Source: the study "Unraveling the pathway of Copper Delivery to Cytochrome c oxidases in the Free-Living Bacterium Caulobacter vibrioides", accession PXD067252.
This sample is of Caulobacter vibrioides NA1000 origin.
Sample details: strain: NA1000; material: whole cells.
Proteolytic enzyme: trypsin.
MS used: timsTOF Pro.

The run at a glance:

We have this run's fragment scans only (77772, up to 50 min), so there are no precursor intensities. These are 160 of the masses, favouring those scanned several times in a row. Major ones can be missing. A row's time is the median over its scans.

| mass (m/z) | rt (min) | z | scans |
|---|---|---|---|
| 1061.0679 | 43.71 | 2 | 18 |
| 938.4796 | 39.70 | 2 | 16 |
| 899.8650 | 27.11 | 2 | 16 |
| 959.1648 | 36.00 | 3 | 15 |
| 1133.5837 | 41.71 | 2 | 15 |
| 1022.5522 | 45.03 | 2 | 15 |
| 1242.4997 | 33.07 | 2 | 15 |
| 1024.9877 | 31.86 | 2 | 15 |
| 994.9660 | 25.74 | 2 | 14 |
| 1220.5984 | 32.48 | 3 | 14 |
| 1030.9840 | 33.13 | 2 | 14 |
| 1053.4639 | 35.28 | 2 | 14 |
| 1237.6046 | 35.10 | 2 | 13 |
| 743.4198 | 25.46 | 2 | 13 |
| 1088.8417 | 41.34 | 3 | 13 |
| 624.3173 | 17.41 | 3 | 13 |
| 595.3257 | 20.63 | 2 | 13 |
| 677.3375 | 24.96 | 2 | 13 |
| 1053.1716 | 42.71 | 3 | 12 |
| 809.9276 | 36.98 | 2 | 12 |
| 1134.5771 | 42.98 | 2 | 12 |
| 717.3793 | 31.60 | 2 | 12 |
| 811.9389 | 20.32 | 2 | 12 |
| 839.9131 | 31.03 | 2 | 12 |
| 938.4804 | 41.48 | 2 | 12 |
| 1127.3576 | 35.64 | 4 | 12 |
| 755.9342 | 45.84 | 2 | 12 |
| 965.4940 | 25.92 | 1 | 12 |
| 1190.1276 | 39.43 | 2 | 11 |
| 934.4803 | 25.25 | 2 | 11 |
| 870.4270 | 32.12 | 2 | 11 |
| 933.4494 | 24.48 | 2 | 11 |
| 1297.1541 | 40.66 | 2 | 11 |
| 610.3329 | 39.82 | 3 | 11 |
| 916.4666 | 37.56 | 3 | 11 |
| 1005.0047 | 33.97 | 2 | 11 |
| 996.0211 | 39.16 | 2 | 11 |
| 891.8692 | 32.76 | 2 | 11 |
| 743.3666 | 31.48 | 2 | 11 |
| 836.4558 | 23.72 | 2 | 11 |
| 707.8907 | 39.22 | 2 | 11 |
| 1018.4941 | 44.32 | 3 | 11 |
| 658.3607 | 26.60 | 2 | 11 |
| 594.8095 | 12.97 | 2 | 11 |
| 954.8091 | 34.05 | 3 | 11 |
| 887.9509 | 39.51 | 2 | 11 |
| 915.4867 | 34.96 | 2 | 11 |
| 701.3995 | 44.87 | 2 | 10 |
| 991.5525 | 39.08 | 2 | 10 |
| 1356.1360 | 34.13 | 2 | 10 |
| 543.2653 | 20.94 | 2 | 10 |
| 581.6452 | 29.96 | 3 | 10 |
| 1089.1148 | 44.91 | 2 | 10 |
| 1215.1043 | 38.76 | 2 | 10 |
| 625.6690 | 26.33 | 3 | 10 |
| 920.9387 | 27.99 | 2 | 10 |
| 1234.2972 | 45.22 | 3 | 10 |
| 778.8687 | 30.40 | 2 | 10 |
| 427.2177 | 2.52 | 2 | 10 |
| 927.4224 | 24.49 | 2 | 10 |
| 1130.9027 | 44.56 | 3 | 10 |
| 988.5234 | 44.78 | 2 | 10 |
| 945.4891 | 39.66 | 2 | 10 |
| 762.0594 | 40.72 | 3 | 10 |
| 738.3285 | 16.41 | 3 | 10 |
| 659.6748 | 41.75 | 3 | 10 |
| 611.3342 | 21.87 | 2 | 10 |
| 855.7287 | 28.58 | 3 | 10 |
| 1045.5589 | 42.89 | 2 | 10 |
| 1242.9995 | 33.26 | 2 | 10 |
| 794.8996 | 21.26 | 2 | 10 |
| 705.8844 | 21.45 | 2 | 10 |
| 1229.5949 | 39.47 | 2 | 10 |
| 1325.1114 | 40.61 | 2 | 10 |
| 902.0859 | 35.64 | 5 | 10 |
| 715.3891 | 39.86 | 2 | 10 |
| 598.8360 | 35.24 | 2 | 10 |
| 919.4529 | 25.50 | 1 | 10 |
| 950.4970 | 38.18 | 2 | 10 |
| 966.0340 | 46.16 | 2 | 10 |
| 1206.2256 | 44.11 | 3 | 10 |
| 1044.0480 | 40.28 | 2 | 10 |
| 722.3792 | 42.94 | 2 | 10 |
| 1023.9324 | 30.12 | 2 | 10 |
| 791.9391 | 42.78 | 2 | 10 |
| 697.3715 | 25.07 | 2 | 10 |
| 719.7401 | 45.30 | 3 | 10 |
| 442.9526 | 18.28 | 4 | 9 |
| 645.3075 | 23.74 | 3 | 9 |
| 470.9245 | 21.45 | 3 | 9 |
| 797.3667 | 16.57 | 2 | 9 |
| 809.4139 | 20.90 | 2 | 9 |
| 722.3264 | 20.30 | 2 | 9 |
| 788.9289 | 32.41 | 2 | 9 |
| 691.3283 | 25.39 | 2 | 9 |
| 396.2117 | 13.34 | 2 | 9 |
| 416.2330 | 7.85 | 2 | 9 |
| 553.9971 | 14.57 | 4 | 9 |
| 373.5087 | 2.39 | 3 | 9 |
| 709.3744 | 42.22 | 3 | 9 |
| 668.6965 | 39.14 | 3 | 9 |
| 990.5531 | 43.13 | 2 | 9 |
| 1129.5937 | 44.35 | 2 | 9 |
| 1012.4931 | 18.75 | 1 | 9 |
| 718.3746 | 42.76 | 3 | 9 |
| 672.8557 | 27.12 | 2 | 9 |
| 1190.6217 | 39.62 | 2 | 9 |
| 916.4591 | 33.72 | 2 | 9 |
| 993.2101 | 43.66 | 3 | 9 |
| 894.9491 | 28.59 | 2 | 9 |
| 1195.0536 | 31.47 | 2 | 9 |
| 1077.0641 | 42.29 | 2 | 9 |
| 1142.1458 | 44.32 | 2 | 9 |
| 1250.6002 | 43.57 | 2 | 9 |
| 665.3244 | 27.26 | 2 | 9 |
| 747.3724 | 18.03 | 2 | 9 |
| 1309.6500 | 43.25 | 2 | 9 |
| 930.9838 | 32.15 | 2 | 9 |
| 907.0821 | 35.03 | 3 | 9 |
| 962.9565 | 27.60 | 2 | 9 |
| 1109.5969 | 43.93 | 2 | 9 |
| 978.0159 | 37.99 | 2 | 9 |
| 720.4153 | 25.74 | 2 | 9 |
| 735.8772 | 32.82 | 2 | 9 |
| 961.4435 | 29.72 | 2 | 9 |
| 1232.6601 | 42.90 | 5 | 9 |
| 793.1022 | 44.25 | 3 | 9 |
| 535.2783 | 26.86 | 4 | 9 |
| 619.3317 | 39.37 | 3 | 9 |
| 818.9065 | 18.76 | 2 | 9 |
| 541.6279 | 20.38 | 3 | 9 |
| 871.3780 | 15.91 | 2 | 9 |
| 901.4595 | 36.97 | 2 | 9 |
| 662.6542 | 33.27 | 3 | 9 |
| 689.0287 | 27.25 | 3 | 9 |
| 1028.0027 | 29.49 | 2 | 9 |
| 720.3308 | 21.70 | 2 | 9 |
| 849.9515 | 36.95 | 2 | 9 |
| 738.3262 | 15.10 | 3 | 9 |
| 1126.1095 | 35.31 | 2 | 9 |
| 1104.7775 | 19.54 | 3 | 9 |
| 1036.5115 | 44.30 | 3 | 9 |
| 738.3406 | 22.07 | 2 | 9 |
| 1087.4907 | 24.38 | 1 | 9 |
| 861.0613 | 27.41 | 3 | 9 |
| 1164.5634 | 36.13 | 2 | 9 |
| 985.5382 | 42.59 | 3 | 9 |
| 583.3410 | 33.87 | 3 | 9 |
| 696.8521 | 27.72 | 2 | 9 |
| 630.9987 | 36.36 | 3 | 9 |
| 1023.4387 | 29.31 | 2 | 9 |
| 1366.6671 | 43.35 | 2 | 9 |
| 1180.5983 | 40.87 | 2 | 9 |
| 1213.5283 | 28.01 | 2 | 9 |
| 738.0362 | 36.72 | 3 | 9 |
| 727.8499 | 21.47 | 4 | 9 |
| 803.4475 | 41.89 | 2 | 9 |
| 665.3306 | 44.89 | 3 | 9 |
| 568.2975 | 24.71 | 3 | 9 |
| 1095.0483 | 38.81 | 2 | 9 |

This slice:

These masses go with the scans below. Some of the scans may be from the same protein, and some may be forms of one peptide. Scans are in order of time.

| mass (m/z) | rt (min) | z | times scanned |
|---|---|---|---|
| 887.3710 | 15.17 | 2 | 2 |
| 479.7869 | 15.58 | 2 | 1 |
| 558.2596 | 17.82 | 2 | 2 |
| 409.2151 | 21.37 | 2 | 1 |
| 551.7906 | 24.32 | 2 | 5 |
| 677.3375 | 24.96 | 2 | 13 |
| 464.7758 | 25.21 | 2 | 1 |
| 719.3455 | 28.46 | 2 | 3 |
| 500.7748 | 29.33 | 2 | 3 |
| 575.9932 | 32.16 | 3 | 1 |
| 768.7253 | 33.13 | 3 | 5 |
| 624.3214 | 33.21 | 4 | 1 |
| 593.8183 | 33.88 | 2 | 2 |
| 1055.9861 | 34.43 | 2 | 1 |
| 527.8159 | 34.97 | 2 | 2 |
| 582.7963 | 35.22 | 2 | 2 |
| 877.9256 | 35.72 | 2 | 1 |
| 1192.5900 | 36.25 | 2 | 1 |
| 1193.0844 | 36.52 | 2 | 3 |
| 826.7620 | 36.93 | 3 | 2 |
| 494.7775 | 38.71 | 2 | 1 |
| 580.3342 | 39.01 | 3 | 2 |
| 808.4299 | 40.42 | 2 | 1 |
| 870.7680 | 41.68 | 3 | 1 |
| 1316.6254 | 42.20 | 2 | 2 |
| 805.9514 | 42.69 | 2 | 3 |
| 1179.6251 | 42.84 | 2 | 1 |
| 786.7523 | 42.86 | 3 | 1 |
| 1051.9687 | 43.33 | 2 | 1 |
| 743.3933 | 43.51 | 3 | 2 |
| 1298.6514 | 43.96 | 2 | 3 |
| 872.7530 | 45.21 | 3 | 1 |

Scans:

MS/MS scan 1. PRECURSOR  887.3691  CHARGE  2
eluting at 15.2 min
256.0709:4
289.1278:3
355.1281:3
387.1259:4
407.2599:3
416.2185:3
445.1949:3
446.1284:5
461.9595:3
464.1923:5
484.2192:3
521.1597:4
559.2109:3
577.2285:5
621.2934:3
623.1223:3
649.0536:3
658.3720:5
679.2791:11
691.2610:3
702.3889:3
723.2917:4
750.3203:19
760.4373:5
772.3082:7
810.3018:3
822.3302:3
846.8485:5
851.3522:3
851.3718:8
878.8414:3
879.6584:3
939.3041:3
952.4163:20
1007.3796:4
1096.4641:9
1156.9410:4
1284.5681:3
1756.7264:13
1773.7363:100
What each peak is: 464.1923 [y3] | 577.2285 [b5] | 679.2791 [y5] | 750.3203 [y6] | 822.3302 [b8] | 851.3718 [y7] | 952.4163 [y8] | 1096.4641 [y10] | 1773.7363 [precursor]
Sequence: ITDC(cam)STGSTTANTC(cam)ER 99%
Source protein: Lipoprotein (CCNA_00169, A0A0H3C5B8)

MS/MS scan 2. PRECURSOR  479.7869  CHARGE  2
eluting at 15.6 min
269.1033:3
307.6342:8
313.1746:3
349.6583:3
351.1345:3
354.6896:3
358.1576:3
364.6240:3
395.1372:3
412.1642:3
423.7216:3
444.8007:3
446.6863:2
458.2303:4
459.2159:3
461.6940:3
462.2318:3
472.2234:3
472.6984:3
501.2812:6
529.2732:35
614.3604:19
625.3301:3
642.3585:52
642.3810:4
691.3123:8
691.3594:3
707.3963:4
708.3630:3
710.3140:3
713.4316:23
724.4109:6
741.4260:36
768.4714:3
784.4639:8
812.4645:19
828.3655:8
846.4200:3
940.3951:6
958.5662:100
What each peak is: 501.2812 [a5] | 529.2732 [b5] | 614.3604 [a6] | 625.3301 [b6-17] | 642.3585 [b6] | 713.4316 [a7] | 741.4260 [b7] | 784.4639 [y8-18] | 812.4645 [b8] | 958.5662 [precursor]
Sequence: RAETALVAK 99%
Source protein: DNA integration/recombination/inversion protein (CCNA_03481, A0A0H3CF19)

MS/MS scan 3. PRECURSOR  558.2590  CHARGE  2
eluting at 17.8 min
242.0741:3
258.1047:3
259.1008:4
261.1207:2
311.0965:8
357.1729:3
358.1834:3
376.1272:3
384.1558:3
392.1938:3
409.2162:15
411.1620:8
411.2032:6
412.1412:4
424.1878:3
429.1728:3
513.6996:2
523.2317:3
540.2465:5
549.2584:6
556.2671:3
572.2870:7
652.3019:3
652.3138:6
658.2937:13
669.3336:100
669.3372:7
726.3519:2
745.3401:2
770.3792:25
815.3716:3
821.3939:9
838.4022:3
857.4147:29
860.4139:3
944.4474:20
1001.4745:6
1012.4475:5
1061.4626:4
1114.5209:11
What each peak is: 242.0741 [b3-17] | 259.1008 [b3] | 392.1938 [y3-17] | 409.2162 [y3] | 424.1878 [internal PYY] | 429.1728 [b5-18] | 549.2584 [precursor-18^2] | 572.2870 [y4] | 652.3138 [y5-17] | 669.3372 [y5] | 770.3792 [y6] | 857.4147 [y7] | 944.4474 [y8] | 1001.4745 [y9]
Sequence: NGSSTPYYAR 99%
Source protein: Type I secretion outer membrane protein RsaFa (rsaFa, A0A0H3C731)

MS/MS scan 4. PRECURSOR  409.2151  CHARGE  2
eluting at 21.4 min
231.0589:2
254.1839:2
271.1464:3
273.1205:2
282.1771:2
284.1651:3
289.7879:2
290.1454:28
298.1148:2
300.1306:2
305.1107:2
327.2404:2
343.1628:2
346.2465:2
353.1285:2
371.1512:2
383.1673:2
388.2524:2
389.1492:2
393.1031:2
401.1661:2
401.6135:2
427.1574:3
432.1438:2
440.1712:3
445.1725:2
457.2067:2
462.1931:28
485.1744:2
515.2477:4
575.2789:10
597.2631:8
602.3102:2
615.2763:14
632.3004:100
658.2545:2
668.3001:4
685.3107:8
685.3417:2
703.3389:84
What each peak is: no assignments
Sequence: no peptide assigned

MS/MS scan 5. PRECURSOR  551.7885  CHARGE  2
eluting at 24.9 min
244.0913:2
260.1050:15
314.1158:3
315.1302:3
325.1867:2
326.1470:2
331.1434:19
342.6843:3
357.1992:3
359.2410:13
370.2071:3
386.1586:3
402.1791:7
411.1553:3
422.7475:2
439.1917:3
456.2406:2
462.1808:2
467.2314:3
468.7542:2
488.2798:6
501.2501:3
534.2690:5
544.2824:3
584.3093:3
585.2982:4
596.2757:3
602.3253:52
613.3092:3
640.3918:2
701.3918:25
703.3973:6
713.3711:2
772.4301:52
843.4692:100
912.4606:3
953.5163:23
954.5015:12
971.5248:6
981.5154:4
What each peak is: 244.0913 [internal NE] | 260.1050 [b2] | 314.1158 [b3-17] | 315.1302 [internal NEA] | 331.1434 [b3] | 342.6843 [y6-17^2] | 359.2410 [y3] | 370.2071 [internal QAAV] | 402.1791 [b4] | 488.2798 [y4] | 501.2501 [b5] | 584.3093 [y5-18] | 585.2982 [y5-17] | 602.3253 [y5] | 701.3918 [y6] | 772.4301 [y7] | 843.4692 [y8] | 953.5163 [y9-18] | 954.5015 [y9-17] | 971.5248 [y9]
Sequence: MQAAVNEALR 99%
Source protein: Cell development regulator SpmY (spmY, A0A0H3C7R4)

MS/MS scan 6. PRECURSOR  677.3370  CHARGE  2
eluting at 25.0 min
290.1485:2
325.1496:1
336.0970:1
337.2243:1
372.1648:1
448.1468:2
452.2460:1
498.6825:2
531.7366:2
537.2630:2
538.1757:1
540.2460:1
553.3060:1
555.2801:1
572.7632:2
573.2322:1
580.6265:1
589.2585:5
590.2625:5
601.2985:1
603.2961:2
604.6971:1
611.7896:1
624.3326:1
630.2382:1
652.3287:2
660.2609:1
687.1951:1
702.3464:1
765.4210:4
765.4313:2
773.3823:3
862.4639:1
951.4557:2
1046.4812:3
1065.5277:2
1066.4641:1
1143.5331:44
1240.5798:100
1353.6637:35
What each peak is: 290.1485 [y2] | 452.2460 [b5] | 555.2801 [internal PGSEAL] | 589.2585 [y5] | 611.7896 [y12-18^2] | 652.3287 [b7] | 702.3464 [y6] | 765.4210 [b8] | 773.3823 [y7] | 862.4639 [b9] | 1046.4812 [y10] | 1143.5331 [y11] | 1240.5798 [y12] | 1353.6637 [precursor]
Sequence: IPPGSEALPSDDR 99%
Source protein: Protein translocase subunit SecD (secD, A0A0H3C9Q4)

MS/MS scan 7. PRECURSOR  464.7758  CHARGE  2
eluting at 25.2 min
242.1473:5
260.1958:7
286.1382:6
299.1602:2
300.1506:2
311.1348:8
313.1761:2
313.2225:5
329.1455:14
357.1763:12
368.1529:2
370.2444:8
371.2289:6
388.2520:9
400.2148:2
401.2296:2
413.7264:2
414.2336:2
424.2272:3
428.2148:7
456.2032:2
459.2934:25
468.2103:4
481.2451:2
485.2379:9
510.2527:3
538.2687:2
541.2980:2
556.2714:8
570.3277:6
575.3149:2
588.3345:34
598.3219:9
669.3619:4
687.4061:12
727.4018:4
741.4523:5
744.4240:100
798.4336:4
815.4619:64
What each peak is: 242.1473 [b3] | 260.1958 [y2] | 286.1382 [internal GVE] | 311.1348 [internal EAQ-18] | 329.1455 [internal EAQ] | 357.1763 [internal AGVE] | 370.2444 [y3-18] | 371.2289 [y3-17] | 388.2520 [y3] | 428.2148 [internal VEAQ] | 459.2934 [y4] | 541.2980 [b6] | 570.3277 [y5-18] | 588.3345 [y5] | 669.3619 [b7] | 687.4061 [y6] | 727.4018 [y7-17] | 744.4240 [y7] | 798.4336 [y8-17] | 815.4619 [y8]
Sequence: LAGVEAQIK 99%
Source protein: Type I secretion outer membrane protein RsaFa (rsaFa, A0A0H3C731)

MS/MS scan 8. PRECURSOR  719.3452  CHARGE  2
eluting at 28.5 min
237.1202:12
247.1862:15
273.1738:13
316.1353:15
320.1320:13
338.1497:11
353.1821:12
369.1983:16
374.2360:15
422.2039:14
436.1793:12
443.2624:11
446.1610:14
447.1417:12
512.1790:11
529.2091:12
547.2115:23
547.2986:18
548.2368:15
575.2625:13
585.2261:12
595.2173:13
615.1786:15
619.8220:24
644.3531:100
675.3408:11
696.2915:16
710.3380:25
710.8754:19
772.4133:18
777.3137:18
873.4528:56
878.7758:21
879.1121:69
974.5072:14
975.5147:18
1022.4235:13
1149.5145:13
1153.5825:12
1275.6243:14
What each peak is: 436.1793 [internal GNYT] | 446.1610 [b4-18] | 547.2115 [b5-18] | 547.2986 [y5] | 644.3531 [y6] | 710.3380 [precursor-18^2] | 772.4133 [y7] | 873.4528 [y8] | 974.5072 [y9] | 1022.4235 [b9]
Sequence: EGNYTTQPMAGLR 99%
Source protein: Homoserine O-acetyltransferase (CCNA_03309, A0A0H3CCS8)

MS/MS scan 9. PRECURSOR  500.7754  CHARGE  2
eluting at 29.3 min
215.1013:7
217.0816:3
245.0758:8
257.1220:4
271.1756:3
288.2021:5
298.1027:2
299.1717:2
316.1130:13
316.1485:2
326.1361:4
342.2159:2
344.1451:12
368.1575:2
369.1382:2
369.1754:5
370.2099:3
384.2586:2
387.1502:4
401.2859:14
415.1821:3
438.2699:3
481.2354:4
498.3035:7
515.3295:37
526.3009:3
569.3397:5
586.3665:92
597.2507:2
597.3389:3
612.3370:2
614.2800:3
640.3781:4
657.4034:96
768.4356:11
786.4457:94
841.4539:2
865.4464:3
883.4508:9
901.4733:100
What each peak is: 215.1013 [b2] | 217.0816 [internal DE-28] | 245.0758 [internal DE] | 257.1220 [internal AAN] | 271.1756 [y2-17] | 288.2021 [y2] | 298.1027 [internal DEA-18] | 299.1717 [internal ANL] | 316.1130 [internal DEA] | 316.1485 [a3] | 326.1361 [b3-18] | 344.1451 [b3] | 370.2099 [internal AANL] | 384.2586 [y3-17] | 387.1502 [internal DEAA] | 401.2859 [y3] | 415.1821 [b4] | 498.3035 [y4-17] | 515.3295 [y4] | 569.3397 [y5-17] | 586.3665 [y5] | 640.3781 [y6-17] | 657.4034 [y6] | 768.4356 [y7-18] | 786.4457 [y7] | 901.4733 [y8]
Sequence: VDEAANLLR 99%
Source protein: Protein translocase subunit SecD (secD, A0A0H3C9Q4)

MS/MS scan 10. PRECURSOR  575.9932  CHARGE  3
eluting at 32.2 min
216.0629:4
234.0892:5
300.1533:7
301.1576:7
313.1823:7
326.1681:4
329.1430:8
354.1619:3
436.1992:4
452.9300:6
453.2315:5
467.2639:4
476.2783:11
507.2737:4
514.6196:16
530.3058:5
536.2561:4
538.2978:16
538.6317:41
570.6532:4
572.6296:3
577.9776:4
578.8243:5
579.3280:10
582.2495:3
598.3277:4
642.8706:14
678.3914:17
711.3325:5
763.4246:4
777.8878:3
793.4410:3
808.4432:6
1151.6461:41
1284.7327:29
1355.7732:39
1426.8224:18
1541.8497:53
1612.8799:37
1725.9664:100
What each peak is: 300.1533 [b3] | 329.1430 [internal ADAA] | 476.2783 [y13^3] | 514.6196 [y14^3] | 538.2978 [y15^3] | 578.8243 [y10^2] | 642.8706 [y11^2] | 678.3914 [y12^2] | 1284.7327 [y11] | 1355.7732 [y12] | 1426.8224 [y13] | 1541.8497 [y14] | 1612.8799 [y15] | 1725.9664 [precursor]
Sequence: IADAAKVDEAANLLRR 90%
Source protein: Protein translocase subunit SecD (secD, A0A0H3C9Q4)

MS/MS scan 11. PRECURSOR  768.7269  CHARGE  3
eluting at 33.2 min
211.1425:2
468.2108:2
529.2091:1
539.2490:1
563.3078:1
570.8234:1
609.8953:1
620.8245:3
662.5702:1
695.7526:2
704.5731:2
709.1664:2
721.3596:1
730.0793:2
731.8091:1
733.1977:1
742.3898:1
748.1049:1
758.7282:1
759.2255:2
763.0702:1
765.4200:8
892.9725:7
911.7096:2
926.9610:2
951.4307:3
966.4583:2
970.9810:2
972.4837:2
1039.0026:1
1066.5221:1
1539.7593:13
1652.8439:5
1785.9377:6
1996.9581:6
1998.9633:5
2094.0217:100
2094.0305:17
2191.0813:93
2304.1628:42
Compared with scan 6, this peptide measures about 950.50 Da heavier. Recurring here: scan 6's b8. Shifted by that mass: that scan's y5 to 1539.7593 (y13 here), y6 to 1652.8439 (y14 here), y10 to 1996.9581 (y18 here), y11 to 2094.0217 (y19 here), y12 to 2191.0813 (y20 here).
What each peak is: 211.1425 [b2] | 468.2108 [internal PPGSE] | 539.2490 [internal PPGSEA] | 563.3078 [y9^2] | 620.8245 [y10^2] | 765.4200 [b8] | 926.9610 [y16^2] | 966.4583 [b18^2] | 1039.0026 [y19-17^2] | 1539.7593 [y13] | 1652.8439 [y14] | 1996.9581 [y18] | 2094.0217 [y19] | 2191.0813 [y20] | 2304.1628 [precursor]
Sequence: IPPGSEALPSDDRYQAAYVVR 90%
Source protein: Protein translocase subunit SecD (secD, A0A0H3C9Q4)

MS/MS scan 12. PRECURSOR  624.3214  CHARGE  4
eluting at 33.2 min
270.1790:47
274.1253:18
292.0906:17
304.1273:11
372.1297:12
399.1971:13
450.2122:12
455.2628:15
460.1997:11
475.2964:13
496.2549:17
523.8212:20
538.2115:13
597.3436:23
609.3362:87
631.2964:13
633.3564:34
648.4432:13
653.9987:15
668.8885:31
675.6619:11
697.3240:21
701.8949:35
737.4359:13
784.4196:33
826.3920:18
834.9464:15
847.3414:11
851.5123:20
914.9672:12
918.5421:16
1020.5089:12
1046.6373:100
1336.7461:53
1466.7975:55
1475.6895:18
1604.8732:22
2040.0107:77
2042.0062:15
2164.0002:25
What each peak is: 270.1790 [b3] | 399.1971 [y3] | 455.2628 [b5] | 475.2964 [y8^2] | 523.8212 [y9^2] | 597.3436 [y10^2] | 609.3362 [y5] | 648.4432 [internal PVLKPL] | 737.4359 [y6] | 784.4196 [y14^2] | 826.3920 [b8] | 834.9464 [y15^2] | 914.9672 [y16^2] | 1020.5089 [y18^2] | 1046.6373 [y9] | 1466.7975 [y13] | 2040.0107 [y18]
Sequence: GIVANPNC(cam)TTMAAM(ox)PVLKPLHDK 85% / GIVANPNC(cam)TTM(ox)AAMPVLKPLHDK 10%
The peaks do not settle the modification site.
Source protein: Aspartate-semialdehyde dehydrogenase (asd, A0A0H3CDS9)

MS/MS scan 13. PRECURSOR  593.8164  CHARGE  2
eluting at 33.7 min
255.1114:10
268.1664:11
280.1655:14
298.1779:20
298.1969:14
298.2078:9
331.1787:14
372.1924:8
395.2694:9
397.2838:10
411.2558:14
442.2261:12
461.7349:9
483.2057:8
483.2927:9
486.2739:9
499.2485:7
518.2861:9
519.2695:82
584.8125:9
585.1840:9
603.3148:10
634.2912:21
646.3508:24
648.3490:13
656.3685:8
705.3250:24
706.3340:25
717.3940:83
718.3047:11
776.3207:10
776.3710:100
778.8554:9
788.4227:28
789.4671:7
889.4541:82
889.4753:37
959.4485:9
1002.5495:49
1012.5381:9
What each peak is: 280.1655 [b3-18] | 298.1779 [b3] | 395.2694 [internal PILA] | 411.2558 [b4] | 519.2695 [y5] | 584.8125 [precursor-18^2] | 634.2912 [y6] | 705.3250 [y7] | 776.3710 [y8] | 889.4541 [y9] | 1002.5495 [y10]
Sequence: SPILAADAGFS(-h2o)R 85%
Source protein: Protein translocase subunit SecD (secD, A0A0H3C9Q4)

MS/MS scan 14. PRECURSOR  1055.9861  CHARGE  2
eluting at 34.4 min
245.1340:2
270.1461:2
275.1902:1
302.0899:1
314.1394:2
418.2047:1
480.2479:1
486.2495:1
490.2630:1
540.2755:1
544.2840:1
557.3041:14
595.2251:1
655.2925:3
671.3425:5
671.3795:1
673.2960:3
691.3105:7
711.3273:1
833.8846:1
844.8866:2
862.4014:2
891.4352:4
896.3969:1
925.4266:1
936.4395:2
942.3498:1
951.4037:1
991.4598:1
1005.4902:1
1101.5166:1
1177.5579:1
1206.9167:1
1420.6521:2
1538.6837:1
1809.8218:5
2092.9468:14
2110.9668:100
What each peak is: 245.1340 [b2] | 540.2755 [y5-17] | 557.3041 [y5] | 671.3425 [y6] | 673.2960 [b8-18] | 691.3105 [b8] | 891.4352 [y8] | 896.3969 [y18-18^2] | 925.4266 [y19-17^2] | 1005.4902 [y9] | 1101.5166 [y10-18] | 1420.6521 [y13] | 1809.8218 [y18] | 2110.9668 [precursor]
Sequence: MIGSGGTSPFGNNGYNPEGVR 90%
Source protein: VWA domain-containing protein (CCNA_02155, A0A0H3C952)

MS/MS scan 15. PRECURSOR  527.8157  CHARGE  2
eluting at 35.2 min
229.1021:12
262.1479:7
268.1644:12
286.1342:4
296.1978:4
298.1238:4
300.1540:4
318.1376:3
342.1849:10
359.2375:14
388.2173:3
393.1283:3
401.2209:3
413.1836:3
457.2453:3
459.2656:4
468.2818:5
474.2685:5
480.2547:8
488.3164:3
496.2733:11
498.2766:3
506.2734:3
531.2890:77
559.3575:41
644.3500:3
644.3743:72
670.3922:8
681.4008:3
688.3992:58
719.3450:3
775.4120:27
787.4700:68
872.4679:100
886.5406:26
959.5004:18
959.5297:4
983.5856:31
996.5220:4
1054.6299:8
What each peak is: 262.1479 [y2] | 268.1644 [b3] | 296.1978 [internal PVV] | 300.1540 [internal VEA] | 468.2818 [a5] | 488.3164 [y4] | 496.2733 [b5] | 559.3575 [y5] | 670.3922 [y6-18] | 688.3992 [y6] | 787.4700 [y7] | 886.5406 [y8] | 983.5856 [y9]
Sequence: APVVEAIISR 99%
Source protein: Cell development regulator SpmY (spmY, A0A0H3C7R4)

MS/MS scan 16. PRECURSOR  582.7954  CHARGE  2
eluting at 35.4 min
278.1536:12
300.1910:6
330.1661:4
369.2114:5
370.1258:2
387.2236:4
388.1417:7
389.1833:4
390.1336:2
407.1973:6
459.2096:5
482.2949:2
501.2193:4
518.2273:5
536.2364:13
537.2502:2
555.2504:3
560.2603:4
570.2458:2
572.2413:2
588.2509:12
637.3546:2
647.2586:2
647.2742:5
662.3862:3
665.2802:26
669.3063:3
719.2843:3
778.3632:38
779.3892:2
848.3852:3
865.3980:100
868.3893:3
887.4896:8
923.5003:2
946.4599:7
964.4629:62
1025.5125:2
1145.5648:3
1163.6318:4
What each peak is: 278.1536 [y2] | 300.1910 [b3] | 330.1661 [internal SLE] | 369.2114 [b4-18] | 387.2236 [b4] | 389.1833 [y3-18] | 390.1336 [internal EEM] | 407.1973 [y3] | 459.2096 [internal SLEE] | 482.2949 [b5-18] | 501.2193 [internal LEEE] | 518.2273 [y4-18] | 536.2364 [y4] | 647.2742 [y5-18] | 665.2802 [y5] | 778.3632 [y6] | 865.3980 [y7] | 946.4599 [y8-18] | 964.4629 [y8]
Sequence: SLVSLEEEMK 50% / SLVSIEEEMK 50%
The I/L forms fit the peaks equally well.
Source protein: Type I secretion outer membrane protein RsaFa (rsaFa, A0A0H3C731)

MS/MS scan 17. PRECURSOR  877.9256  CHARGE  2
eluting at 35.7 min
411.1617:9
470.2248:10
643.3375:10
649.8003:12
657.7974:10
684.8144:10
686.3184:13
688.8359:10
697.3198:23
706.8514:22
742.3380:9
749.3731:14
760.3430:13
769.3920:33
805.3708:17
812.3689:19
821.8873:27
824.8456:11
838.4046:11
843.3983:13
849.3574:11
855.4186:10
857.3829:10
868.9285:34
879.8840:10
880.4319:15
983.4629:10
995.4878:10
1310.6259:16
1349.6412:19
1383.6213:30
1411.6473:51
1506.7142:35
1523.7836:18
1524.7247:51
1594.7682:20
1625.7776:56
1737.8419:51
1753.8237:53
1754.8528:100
What each peak is: no assignments
Sequence: unassigned

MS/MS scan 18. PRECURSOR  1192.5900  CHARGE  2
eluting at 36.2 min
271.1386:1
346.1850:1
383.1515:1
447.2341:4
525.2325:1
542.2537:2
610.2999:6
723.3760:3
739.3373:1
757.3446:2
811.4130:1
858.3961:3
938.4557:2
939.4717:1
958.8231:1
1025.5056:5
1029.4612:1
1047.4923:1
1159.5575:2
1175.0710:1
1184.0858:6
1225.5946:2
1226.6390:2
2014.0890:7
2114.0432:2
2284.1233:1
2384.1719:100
What each peak is: 271.1386 [b3] | 346.1850 [y3] | 383.1515 [b4-17] | 447.2341 [y4] | 525.2325 [b6-17] | 542.2537 [b6] | 610.2999 [y5] | 723.3760 [y6] | 739.3373 [b8-18] | 757.3446 [b8] | 858.3961 [b9] | 938.4557 [y8] | 1025.5056 [y9] | 1029.4612 [b11-17] | 1159.5575 [b12] | 1184.0858 [precursor-17^2] | 1225.5946 [y11] | 2114.0432 [y20] | 2384.1719 [precursor]
Sequence: NGVEAASQTSTLSLSQSLYTNGR 99%
Source protein: Type I secretion outer membrane protein RsaFa (rsaFa, A0A0H3C731)

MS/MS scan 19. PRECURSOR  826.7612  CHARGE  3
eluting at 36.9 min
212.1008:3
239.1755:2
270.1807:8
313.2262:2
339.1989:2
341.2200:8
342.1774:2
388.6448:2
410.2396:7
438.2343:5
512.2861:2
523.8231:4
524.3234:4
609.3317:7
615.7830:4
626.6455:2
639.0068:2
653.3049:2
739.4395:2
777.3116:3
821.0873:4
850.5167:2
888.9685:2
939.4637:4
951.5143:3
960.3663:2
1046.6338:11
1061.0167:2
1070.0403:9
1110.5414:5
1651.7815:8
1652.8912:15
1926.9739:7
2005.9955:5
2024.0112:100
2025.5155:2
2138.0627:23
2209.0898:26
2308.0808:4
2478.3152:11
Relative to scan 12, the neutral mass is about 15.99 Da lighter. The peaks in common include scan 12's b3, y5, y9 and y9^2. Shifted by that mass: that scan's y18 to 2024.0112.
What each peak is: 270.1807 [b3] | 313.2262 [a4] | 341.2200 [b4] | 438.2343 [b5-17] | 512.2861 [y4] | 523.8231 [y9^2] | 524.3234 [y9^2 iso1] | 609.3317 [y5] | 821.0873 [precursor-17^3] | 850.5167 [y7] | 1046.6338 [y9] | 1061.0167 [y19-17^2] | 1652.8912 [y15] | 1926.9739 [y17] | 2005.9955 [y18-18] | 2024.0112 [y18] | 2138.0627 [y19] | 2209.0898 [y20]
Sequence: GIVANPNC(cam)TTMAAMPVLKPLHDK 90%
Source protein: Aspartate-semialdehyde dehydrogenase (asd, A0A0H3CDS9)

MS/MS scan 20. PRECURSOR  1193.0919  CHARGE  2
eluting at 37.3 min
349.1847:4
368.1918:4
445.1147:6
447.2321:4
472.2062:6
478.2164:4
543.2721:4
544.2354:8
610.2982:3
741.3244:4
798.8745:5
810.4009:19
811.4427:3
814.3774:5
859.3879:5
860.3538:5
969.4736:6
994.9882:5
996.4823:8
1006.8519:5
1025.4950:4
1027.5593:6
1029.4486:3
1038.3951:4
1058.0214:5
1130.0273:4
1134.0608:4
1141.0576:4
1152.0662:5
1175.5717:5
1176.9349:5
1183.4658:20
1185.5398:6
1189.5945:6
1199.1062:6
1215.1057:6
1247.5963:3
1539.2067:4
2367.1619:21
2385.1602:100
Compared with scan 18, this peptide measures about 1.00 Da heavier. Recurring here: that scan's y4, y5 and y9. Moved by the same mass: that scan's b9 to 859.3879.
What each peak is: 447.2321 [y4] | 472.2062 [b5] | 610.2982 [y5] | 810.4009 [y7] | 859.3879 [b9] | 1025.4950 [y9] | 1029.4486 [b11-18] | 1247.5963 [b13] | 2385.1602 [precursor]
Sequence: N(deam)GVEAASQTSTLSLSQSLYTNGR 70%
Source protein: Type I secretion outer membrane protein RsaFa (rsaFa, A0A0H3C731), if the peptide is right

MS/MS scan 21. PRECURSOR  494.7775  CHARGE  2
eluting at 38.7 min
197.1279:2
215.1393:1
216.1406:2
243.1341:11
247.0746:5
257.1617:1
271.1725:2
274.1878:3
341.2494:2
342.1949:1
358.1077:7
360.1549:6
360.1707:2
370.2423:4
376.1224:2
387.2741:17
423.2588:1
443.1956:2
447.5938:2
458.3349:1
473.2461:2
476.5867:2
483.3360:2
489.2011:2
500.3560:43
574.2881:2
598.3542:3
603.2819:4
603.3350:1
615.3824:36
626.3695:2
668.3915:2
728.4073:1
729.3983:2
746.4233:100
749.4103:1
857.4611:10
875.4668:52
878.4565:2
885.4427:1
What each peak is: 215.1393 [a2] | 243.1341 [b2] | 247.0746 [internal MD] | 257.1617 [y2-17] | 274.1878 [y2] | 370.2423 [y3-17] | 387.2741 [y3] | 473.2461 [internal MDLL] | 489.2011 [b4] | 500.3560 [y4] | 598.3542 [y5-17] | 615.3824 [y5] | 728.4073 [y6-18] | 729.3983 [y6-17] | 746.4233 [y6] | 857.4611 [y7-18] | 875.4668 [y7]
Sequence: IEMDLLVR 99%
Source protein: Type I secretion outer membrane protein RsaFa (rsaFa, A0A0H3C731)

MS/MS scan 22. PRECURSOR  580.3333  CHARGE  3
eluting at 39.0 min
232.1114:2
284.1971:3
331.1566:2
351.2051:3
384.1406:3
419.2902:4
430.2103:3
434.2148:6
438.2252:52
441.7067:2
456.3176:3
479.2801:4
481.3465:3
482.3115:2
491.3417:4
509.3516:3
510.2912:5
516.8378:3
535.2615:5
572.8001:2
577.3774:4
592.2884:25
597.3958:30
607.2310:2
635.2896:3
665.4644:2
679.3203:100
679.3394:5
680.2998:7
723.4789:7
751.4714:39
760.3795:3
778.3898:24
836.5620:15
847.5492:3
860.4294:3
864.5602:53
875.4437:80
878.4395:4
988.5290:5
What each peak is: 331.1566 [y6-18^2] | 434.2148 [y3] | 438.2252 [y8^2] | 535.2615 [y4] | 592.2884 [y5] | 597.3958 [b5] | 679.3203 [y6] | 723.4789 [a7] | 751.4714 [b7] | 760.3795 [y7-18] | 778.3898 [y7] | 836.5620 [a8] | 864.5602 [b8] | 875.4437 [y8] | 988.5290 [y9]
Sequence: KILEIPGLPVSGTC(cam)VR 99%
Source protein: Aspartate-semialdehyde dehydrogenase (asd, A0A0H3CDS9)

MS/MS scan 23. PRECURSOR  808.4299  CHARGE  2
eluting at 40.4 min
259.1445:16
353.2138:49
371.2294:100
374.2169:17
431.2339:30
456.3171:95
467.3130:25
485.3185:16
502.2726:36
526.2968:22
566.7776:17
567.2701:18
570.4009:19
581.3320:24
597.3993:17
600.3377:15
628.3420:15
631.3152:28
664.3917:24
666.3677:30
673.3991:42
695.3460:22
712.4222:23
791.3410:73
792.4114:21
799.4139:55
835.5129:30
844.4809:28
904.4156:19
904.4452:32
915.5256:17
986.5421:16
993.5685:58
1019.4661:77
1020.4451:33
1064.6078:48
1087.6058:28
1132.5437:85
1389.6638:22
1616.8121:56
What each peak is: 353.2138 [b4-18] | 371.2294 [b4] | 374.2169 [y3] | 431.2339 [y4] | 502.2726 [y5] | 566.7776 [y10^2] | 597.3993 [b6] | 631.3152 [y6] | 695.3460 [y13^2] | 712.4222 [b7] | 791.3410 [y7] | 799.4139 [precursor-18^2] | 904.4452 [y8] | 1019.4661 [y9] | 1132.5437 [y10] | 1389.6638 [y13]
Sequence: LLSGIIDLC(cam)EAGQAR 99%
Source protein: Cell development regulator SpmY (spmY, A0A0H3C7R4)

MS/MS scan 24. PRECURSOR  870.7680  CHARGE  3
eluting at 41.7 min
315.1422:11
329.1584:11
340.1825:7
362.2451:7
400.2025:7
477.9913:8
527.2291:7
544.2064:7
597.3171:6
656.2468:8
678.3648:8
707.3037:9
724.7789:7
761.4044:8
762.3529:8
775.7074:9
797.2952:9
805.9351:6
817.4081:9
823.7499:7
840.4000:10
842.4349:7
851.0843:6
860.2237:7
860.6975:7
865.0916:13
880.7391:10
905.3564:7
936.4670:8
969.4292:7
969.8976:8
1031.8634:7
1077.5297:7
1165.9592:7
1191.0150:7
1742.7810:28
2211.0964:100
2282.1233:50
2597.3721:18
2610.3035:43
What each peak is: 315.1422 [internal WAG] | 329.1584 [b3] | 400.2025 [b4] | 762.3529 [b15^2] | 865.0916 [precursor-17^3] | 1077.5297 [y20^2] | 2211.0964 [y21] | 2282.1233 [y22]
Sequence: AAWAGSEEAEATVHLVDVQAELASR 60%
Source protein: GTPase Era (era, B8H630), if the peptide is right

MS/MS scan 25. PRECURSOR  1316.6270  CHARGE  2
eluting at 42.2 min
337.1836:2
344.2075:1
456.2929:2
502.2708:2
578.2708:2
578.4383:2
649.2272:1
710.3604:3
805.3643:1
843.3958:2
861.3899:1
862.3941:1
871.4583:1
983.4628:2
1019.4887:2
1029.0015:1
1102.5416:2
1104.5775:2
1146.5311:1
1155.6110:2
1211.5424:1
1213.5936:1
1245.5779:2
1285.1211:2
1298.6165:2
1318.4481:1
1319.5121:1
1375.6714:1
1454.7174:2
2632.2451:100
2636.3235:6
What each peak is: 456.2929 [y4] | 578.2708 [b5] | 861.3899 [b8] | 871.4583 [y8] | 1019.4887 [y18-17^2] | 1375.6714 [y12] | 2632.2451 [precursor]
Sequence: LVSM(ox)MPEGPWLYPEDQTADLPAR 30% / LVSMM(ox)PEGPWLYPEDQTADLPAR 25%
The peaks do not settle the modification site.
Source protein: GTPase Era (era, B8H630), if the peptide is right

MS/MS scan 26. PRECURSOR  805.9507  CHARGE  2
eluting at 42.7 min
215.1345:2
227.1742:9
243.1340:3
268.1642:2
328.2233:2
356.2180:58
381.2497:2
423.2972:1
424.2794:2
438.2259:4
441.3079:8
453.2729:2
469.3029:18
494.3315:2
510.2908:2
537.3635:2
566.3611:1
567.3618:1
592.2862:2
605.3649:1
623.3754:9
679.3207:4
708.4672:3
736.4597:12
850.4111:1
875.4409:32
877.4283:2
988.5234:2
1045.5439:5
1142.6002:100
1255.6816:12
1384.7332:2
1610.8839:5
Compared with scan 22, this peptide measures about 128.09 Da lighter. Shared peaks include that scan's y5, y6, y8, y8^2 and y9. Shifted by that mass: scan 22's b5 to 469.3029 (b4 here), b7 to 623.3754 (b6 here), b8 to 736.4597 (b7 here).
What each peak is: 227.1742 [b2] | 243.1340 [internal LE] | 268.1642 [internal IPG] | 328.2233 [a3] | 356.2180 [b3] | 381.2497 [internal IPGL] | 438.2259 [y8^2] | 441.3079 [a4] | 453.2729 [internal LEIP] | 469.3029 [b4] | 566.3611 [b5] | 592.2862 [y5] | 605.3649 [b6-18] | 623.3754 [b6] | 679.3207 [y6] | 708.4672 [a7] | 736.4597 [b7] | 875.4409 [y8] | 988.5234 [y9] | 1045.5439 [y10] | 1142.6002 [y11] | 1255.6816 [y12] | 1384.7332 [y13] | 1610.8839 [precursor]
Sequence: ILEIPGLPVSGTC(cam)VR 99%
Source protein: Aspartate-semialdehyde dehydrogenase (asd, A0A0H3CDS9)

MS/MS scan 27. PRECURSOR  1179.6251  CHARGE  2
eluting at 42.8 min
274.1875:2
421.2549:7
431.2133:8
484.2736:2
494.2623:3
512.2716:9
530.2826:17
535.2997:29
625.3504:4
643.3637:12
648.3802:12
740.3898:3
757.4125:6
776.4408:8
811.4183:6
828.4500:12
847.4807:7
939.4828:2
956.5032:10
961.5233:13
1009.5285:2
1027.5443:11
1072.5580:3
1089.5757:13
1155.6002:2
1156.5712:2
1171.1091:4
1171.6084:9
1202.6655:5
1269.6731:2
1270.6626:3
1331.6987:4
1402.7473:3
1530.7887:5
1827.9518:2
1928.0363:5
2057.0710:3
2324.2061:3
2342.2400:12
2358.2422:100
What each peak is: 274.1875 [y2] | 421.2549 [y3] | 431.2133 [b4] | 512.2716 [b5-18] | 530.2826 [b5] | 535.2997 [y4] | 625.3504 [b6-18] | 643.3637 [b6] | 648.3802 [y5] | 740.3898 [b7-17] | 757.4125 [b7] | 776.4408 [y6] | 811.4183 [b8-17] | 828.4500 [b8] | 847.4807 [y7] | 939.4828 [b9-17] | 956.5032 [b9] | 961.5233 [y8] | 1009.5285 [b10-18] | 1027.5443 [b10] | 1072.5580 [y9-17] | 1089.5757 [y9] | 1156.5712 [b11] | 1171.1091 [precursor-17^2] | 1171.6084 [precursor-17^2 iso1] | 1202.6655 [y10] | 1269.6731 [b12] | 1331.6987 [y11] | 1402.7473 [y12] | 1530.7887 [y13] | 1928.0363 [y17] | 2057.0710 [y18] | 2358.2422 [precursor]
Sequence: STIEVLNAQAELQNAQINFVR 99%
Source protein: Type I secretion outer membrane protein RsaFa (rsaFa, A0A0H3C731)

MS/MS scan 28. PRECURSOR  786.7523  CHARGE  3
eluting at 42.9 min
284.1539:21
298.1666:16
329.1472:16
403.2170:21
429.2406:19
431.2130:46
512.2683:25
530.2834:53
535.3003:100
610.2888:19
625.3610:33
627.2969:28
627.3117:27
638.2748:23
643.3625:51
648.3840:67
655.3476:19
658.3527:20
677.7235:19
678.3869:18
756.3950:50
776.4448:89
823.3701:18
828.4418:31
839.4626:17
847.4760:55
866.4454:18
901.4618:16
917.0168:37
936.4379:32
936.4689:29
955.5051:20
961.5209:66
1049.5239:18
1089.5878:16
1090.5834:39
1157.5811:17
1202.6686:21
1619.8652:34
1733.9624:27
The same neutral mass as scan 27, in a different charge state and at about the same time. Shared peaks include that scan's b8, y4, y5, y6, y7, y8, y9 and y10.
What each peak is: 329.1472 [internal QAE] | 403.2170 [a4] | 431.2130 [b4] | 512.2683 [b5-18] | 530.2834 [b5] | 535.3003 [y4] | 625.3610 [b6-18] | 643.3625 [b6] | 648.3840 [y5] | 776.4448 [y6] | 828.4418 [b8] | 847.4760 [y7] | 955.5051 [y17-18^2] | 961.5209 [y8] | 1089.5878 [y9] | 1202.6686 [y10]
Sequence: STIEVLNAQAELQNAQINFVR 99%
Source protein: Type I secretion outer membrane protein RsaFa (rsaFa, A0A0H3C731)

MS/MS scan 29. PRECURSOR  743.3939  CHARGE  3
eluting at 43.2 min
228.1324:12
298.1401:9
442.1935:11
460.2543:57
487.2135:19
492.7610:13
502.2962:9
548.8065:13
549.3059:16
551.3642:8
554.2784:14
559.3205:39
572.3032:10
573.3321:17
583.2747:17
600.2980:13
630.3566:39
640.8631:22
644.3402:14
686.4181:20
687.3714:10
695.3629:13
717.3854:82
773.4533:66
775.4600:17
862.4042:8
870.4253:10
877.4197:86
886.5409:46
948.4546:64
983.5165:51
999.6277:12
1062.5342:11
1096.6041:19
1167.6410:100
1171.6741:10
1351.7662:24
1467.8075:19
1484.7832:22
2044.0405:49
What each peak is: 228.1324 [internal AVG] | 460.2543 [y4] | 548.8065 [b10^2] | 549.3059 [b10^2 iso1] | 559.3205 [y5] | 630.3566 [y6] | 640.8631 [b12^2] | 644.3402 [b6] | 717.3854 [y7] | 870.4253 [b8] | 877.4197 [y8] | 948.4546 [y9] | 983.5165 [b9] | 1096.6041 [b10] | 1167.6410 [b11] | 1351.7662 [b13] | 2044.0405 [y19]
Sequence: AIDTSRPELLALAC(cam)SAVGIDR 99%
Source protein: Cell development regulator SpmY (spmY, A0A0H3C7R4)

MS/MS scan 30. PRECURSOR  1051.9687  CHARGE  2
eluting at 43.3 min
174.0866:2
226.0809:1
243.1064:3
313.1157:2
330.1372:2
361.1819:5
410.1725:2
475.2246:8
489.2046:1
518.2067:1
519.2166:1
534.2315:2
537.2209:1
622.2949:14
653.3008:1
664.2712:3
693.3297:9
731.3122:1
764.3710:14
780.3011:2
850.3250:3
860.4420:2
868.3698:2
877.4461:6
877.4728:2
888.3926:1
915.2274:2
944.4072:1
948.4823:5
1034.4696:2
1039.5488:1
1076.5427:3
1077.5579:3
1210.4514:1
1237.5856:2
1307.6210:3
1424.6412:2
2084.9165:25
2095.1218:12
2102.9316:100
What each peak is: 226.0809 [b2-17] | 243.1064 [b2] | 313.1157 [b3-17] | 330.1372 [b3] | 361.1819 [y3] | 410.1725 [internal FFD] | 475.2246 [y4] | 534.2315 [b5] | 622.2949 [y5] | 664.2712 [b6-17] | 693.3297 [y6] | 764.3710 [y7] | 850.3250 [b8-17] | 860.4420 [y8-17] | 877.4461 [y8] | 948.4823 [y9] | 1076.5427 [y10] | 1307.6210 [y12] | 2102.9316 [precursor]
Sequence: QNSGFFDAC(cam)QALAAFNGER 99%
Source protein: DNA integration/recombination/inversion protein (CCNA_03481, A0A0H3CF19)

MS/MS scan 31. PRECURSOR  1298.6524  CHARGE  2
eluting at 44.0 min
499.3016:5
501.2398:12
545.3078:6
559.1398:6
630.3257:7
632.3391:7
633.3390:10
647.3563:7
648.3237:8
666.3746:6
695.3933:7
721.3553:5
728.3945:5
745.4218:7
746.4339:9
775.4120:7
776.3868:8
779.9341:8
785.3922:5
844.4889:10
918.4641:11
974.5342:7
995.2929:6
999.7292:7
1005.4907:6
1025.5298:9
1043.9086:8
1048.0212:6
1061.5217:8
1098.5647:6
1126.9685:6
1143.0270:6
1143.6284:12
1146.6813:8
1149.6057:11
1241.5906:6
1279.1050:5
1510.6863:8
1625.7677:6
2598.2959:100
What each peak is: 545.3078 [y4] | 632.3391 [y5] | 728.3945 [y6-17] | 745.4218 [y6] | 775.4120 [b7-18] | 776.3868 [b7-17] | 844.4889 [y7] | 918.4641 [b9-17] | 1005.4907 [b10-17] | 1048.0212 [y20^2] | 1061.5217 [b11-18] | 1143.6284 [y10] | 1510.6863 [b16]
Sequence: LTVSTYQAASGGGMEGIEVLSEQLR 90%
Source protein: Aspartate-semialdehyde dehydrogenase (asd, A0A0H3CDS9)

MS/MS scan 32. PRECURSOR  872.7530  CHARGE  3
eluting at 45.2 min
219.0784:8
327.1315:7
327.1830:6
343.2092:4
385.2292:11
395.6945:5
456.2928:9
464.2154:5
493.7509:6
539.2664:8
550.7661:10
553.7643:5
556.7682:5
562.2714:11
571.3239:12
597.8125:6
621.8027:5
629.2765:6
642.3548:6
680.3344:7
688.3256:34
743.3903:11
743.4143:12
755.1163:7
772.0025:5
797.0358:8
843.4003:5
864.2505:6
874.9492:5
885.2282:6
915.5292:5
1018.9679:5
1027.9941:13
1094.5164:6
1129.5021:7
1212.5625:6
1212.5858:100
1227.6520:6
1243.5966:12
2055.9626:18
What each peak is: 219.0784 [internal SM] | 343.2092 [y3] | 456.2928 [y4] | 493.7509 [y9^2] | 562.2714 [b5] | 571.3239 [y5] | 642.3548 [y6] | 688.3256 [y12^2] | 743.4143 [y7] | 1027.9941 [y18^2] | 1212.5858 [y11]
Sequence: LVSMMPEGPWLYPEDQTADLPAR 90%
Source protein: GTPase Era (era, B8H630)

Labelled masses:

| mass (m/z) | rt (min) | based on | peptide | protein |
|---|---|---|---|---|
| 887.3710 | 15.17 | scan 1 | ITDC(cam)STGSTTANTC(cam)ER | Lipoprotein (A0A0H3C5B8) |
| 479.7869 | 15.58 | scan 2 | RAETALVAK | DNA integration/recombination/inversion protein (A0A0H3CF19) |
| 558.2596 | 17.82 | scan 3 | NGSSTPYYAR | rsaFa |
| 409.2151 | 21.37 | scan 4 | unlabelled | - |
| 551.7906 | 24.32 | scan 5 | MQAAVNEALR | spmY |
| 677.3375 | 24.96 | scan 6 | IPPGSEALPSDDR | secD |
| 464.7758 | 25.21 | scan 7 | LAGVEAQIK | rsaFa |
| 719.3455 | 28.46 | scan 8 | EGNYTTQPMAGLR | Homoserine O-acetyltransferase (A0A0H3CCS8) |
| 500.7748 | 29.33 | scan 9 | VDEAANLLR | secD |
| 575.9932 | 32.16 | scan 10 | IADAAKVDEAANLLRR | secD |
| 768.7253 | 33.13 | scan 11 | IPPGSEALPSDDRYQAAYVVR | secD |
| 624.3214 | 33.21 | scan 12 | GIVANPNC(cam)TTMAAM(ox)PVLKPLHDK (site uncertain) | asd |
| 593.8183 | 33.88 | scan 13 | SPILAADAGFS(-h2o)R | secD |
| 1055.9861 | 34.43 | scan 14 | MIGSGGTSPFGNNGYNPEGVR | VWA domain-containing protein (A0A0H3C952) |
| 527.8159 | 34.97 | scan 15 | APVVEAIISR | spmY |
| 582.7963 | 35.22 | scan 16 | SLVSLEEEMK (I or L uncertain) | rsaFa |
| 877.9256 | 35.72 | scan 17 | unlabelled | - |
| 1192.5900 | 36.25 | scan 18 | NGVEAASQTSTLSLSQSLYTNGR | rsaFa |
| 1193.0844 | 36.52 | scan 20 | N(deam)GVEAASQTSTLSLSQSLYTNGR (uncertain) | rsaFa, if the peptide is right |
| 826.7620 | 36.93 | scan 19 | GIVANPNC(cam)TTMAAMPVLKPLHDK | asd |
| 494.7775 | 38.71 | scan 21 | IEMDLLVR | rsaFa |
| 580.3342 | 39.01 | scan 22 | KILEIPGLPVSGTC(cam)VR | asd |
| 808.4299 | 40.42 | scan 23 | LLSGIIDLC(cam)EAGQAR | spmY |
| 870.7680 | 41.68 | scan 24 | AAWAGSEEAEATVHLVDVQAELASR (uncertain) | era, if the peptide is right |
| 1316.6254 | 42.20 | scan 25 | LVSM(ox)MPEGPWLYPEDQTADLPAR (only a guess) | era, if the peptide is right |
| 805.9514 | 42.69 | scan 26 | ILEIPGLPVSGTC(cam)VR | asd |
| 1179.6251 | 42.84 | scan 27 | STIEVLNAQAELQNAQINFVR | rsaFa |
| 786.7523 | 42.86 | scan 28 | STIEVLNAQAELQNAQINFVR | rsaFa |
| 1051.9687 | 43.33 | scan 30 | QNSGFFDAC(cam)QALAAFNGER | DNA integration/recombination/inversion protein (A0A0H3CF19) |
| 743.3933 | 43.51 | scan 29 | AIDTSRPELLALAC(cam)SAVGIDR | spmY |
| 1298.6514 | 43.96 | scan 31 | LTVSTYQAASGGGMEGIEVLSEQLR | asd |
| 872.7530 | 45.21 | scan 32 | LVSMMPEGPWLYPEDQTADLPAR | era |

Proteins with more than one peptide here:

- Scans 2 and 30: 2 peptides of DNA integration/recombination/inversion protein (CCNA_03481, A0A0H3CF19). These scans cover residues 101-119 and 124-132 of its 150 residues.
- Scans 3, 7, 16, 18, 21, 27 and 28: 6 peptides of Type I secretion outer membrane protein RsaFa (rsaFa, A0A0H3C731). These scans cover residues 92-114, 119-127, 136-143, 288-297, 363-372 and 391-411 of its 527 residues. Scan 20 may belong here too.
- Scans 5, 15, 23 and 29: 4 peptides of Cell development regulator SpmY (spmY, A0A0H3C7R4). These scans cover residues 15-29, 124-133, 209-218 and 290-310 of its 361 residues.
- Scans 6, 9, 10, 11 and 13: 5 peptides of Protein translocase subunit SecD (secD, A0A0H3C9Q4). These scans cover residues 103-118, 231-251 and 454-465 of its 532 residues.
- Scans 12, 19, 22, 26 and 31: 4 peptides of Aspartate-semialdehyde dehydrogenase (asd, A0A0H3CDS9). These scans cover residues 130-152, 158-182 and 240-255 of its 348 residues.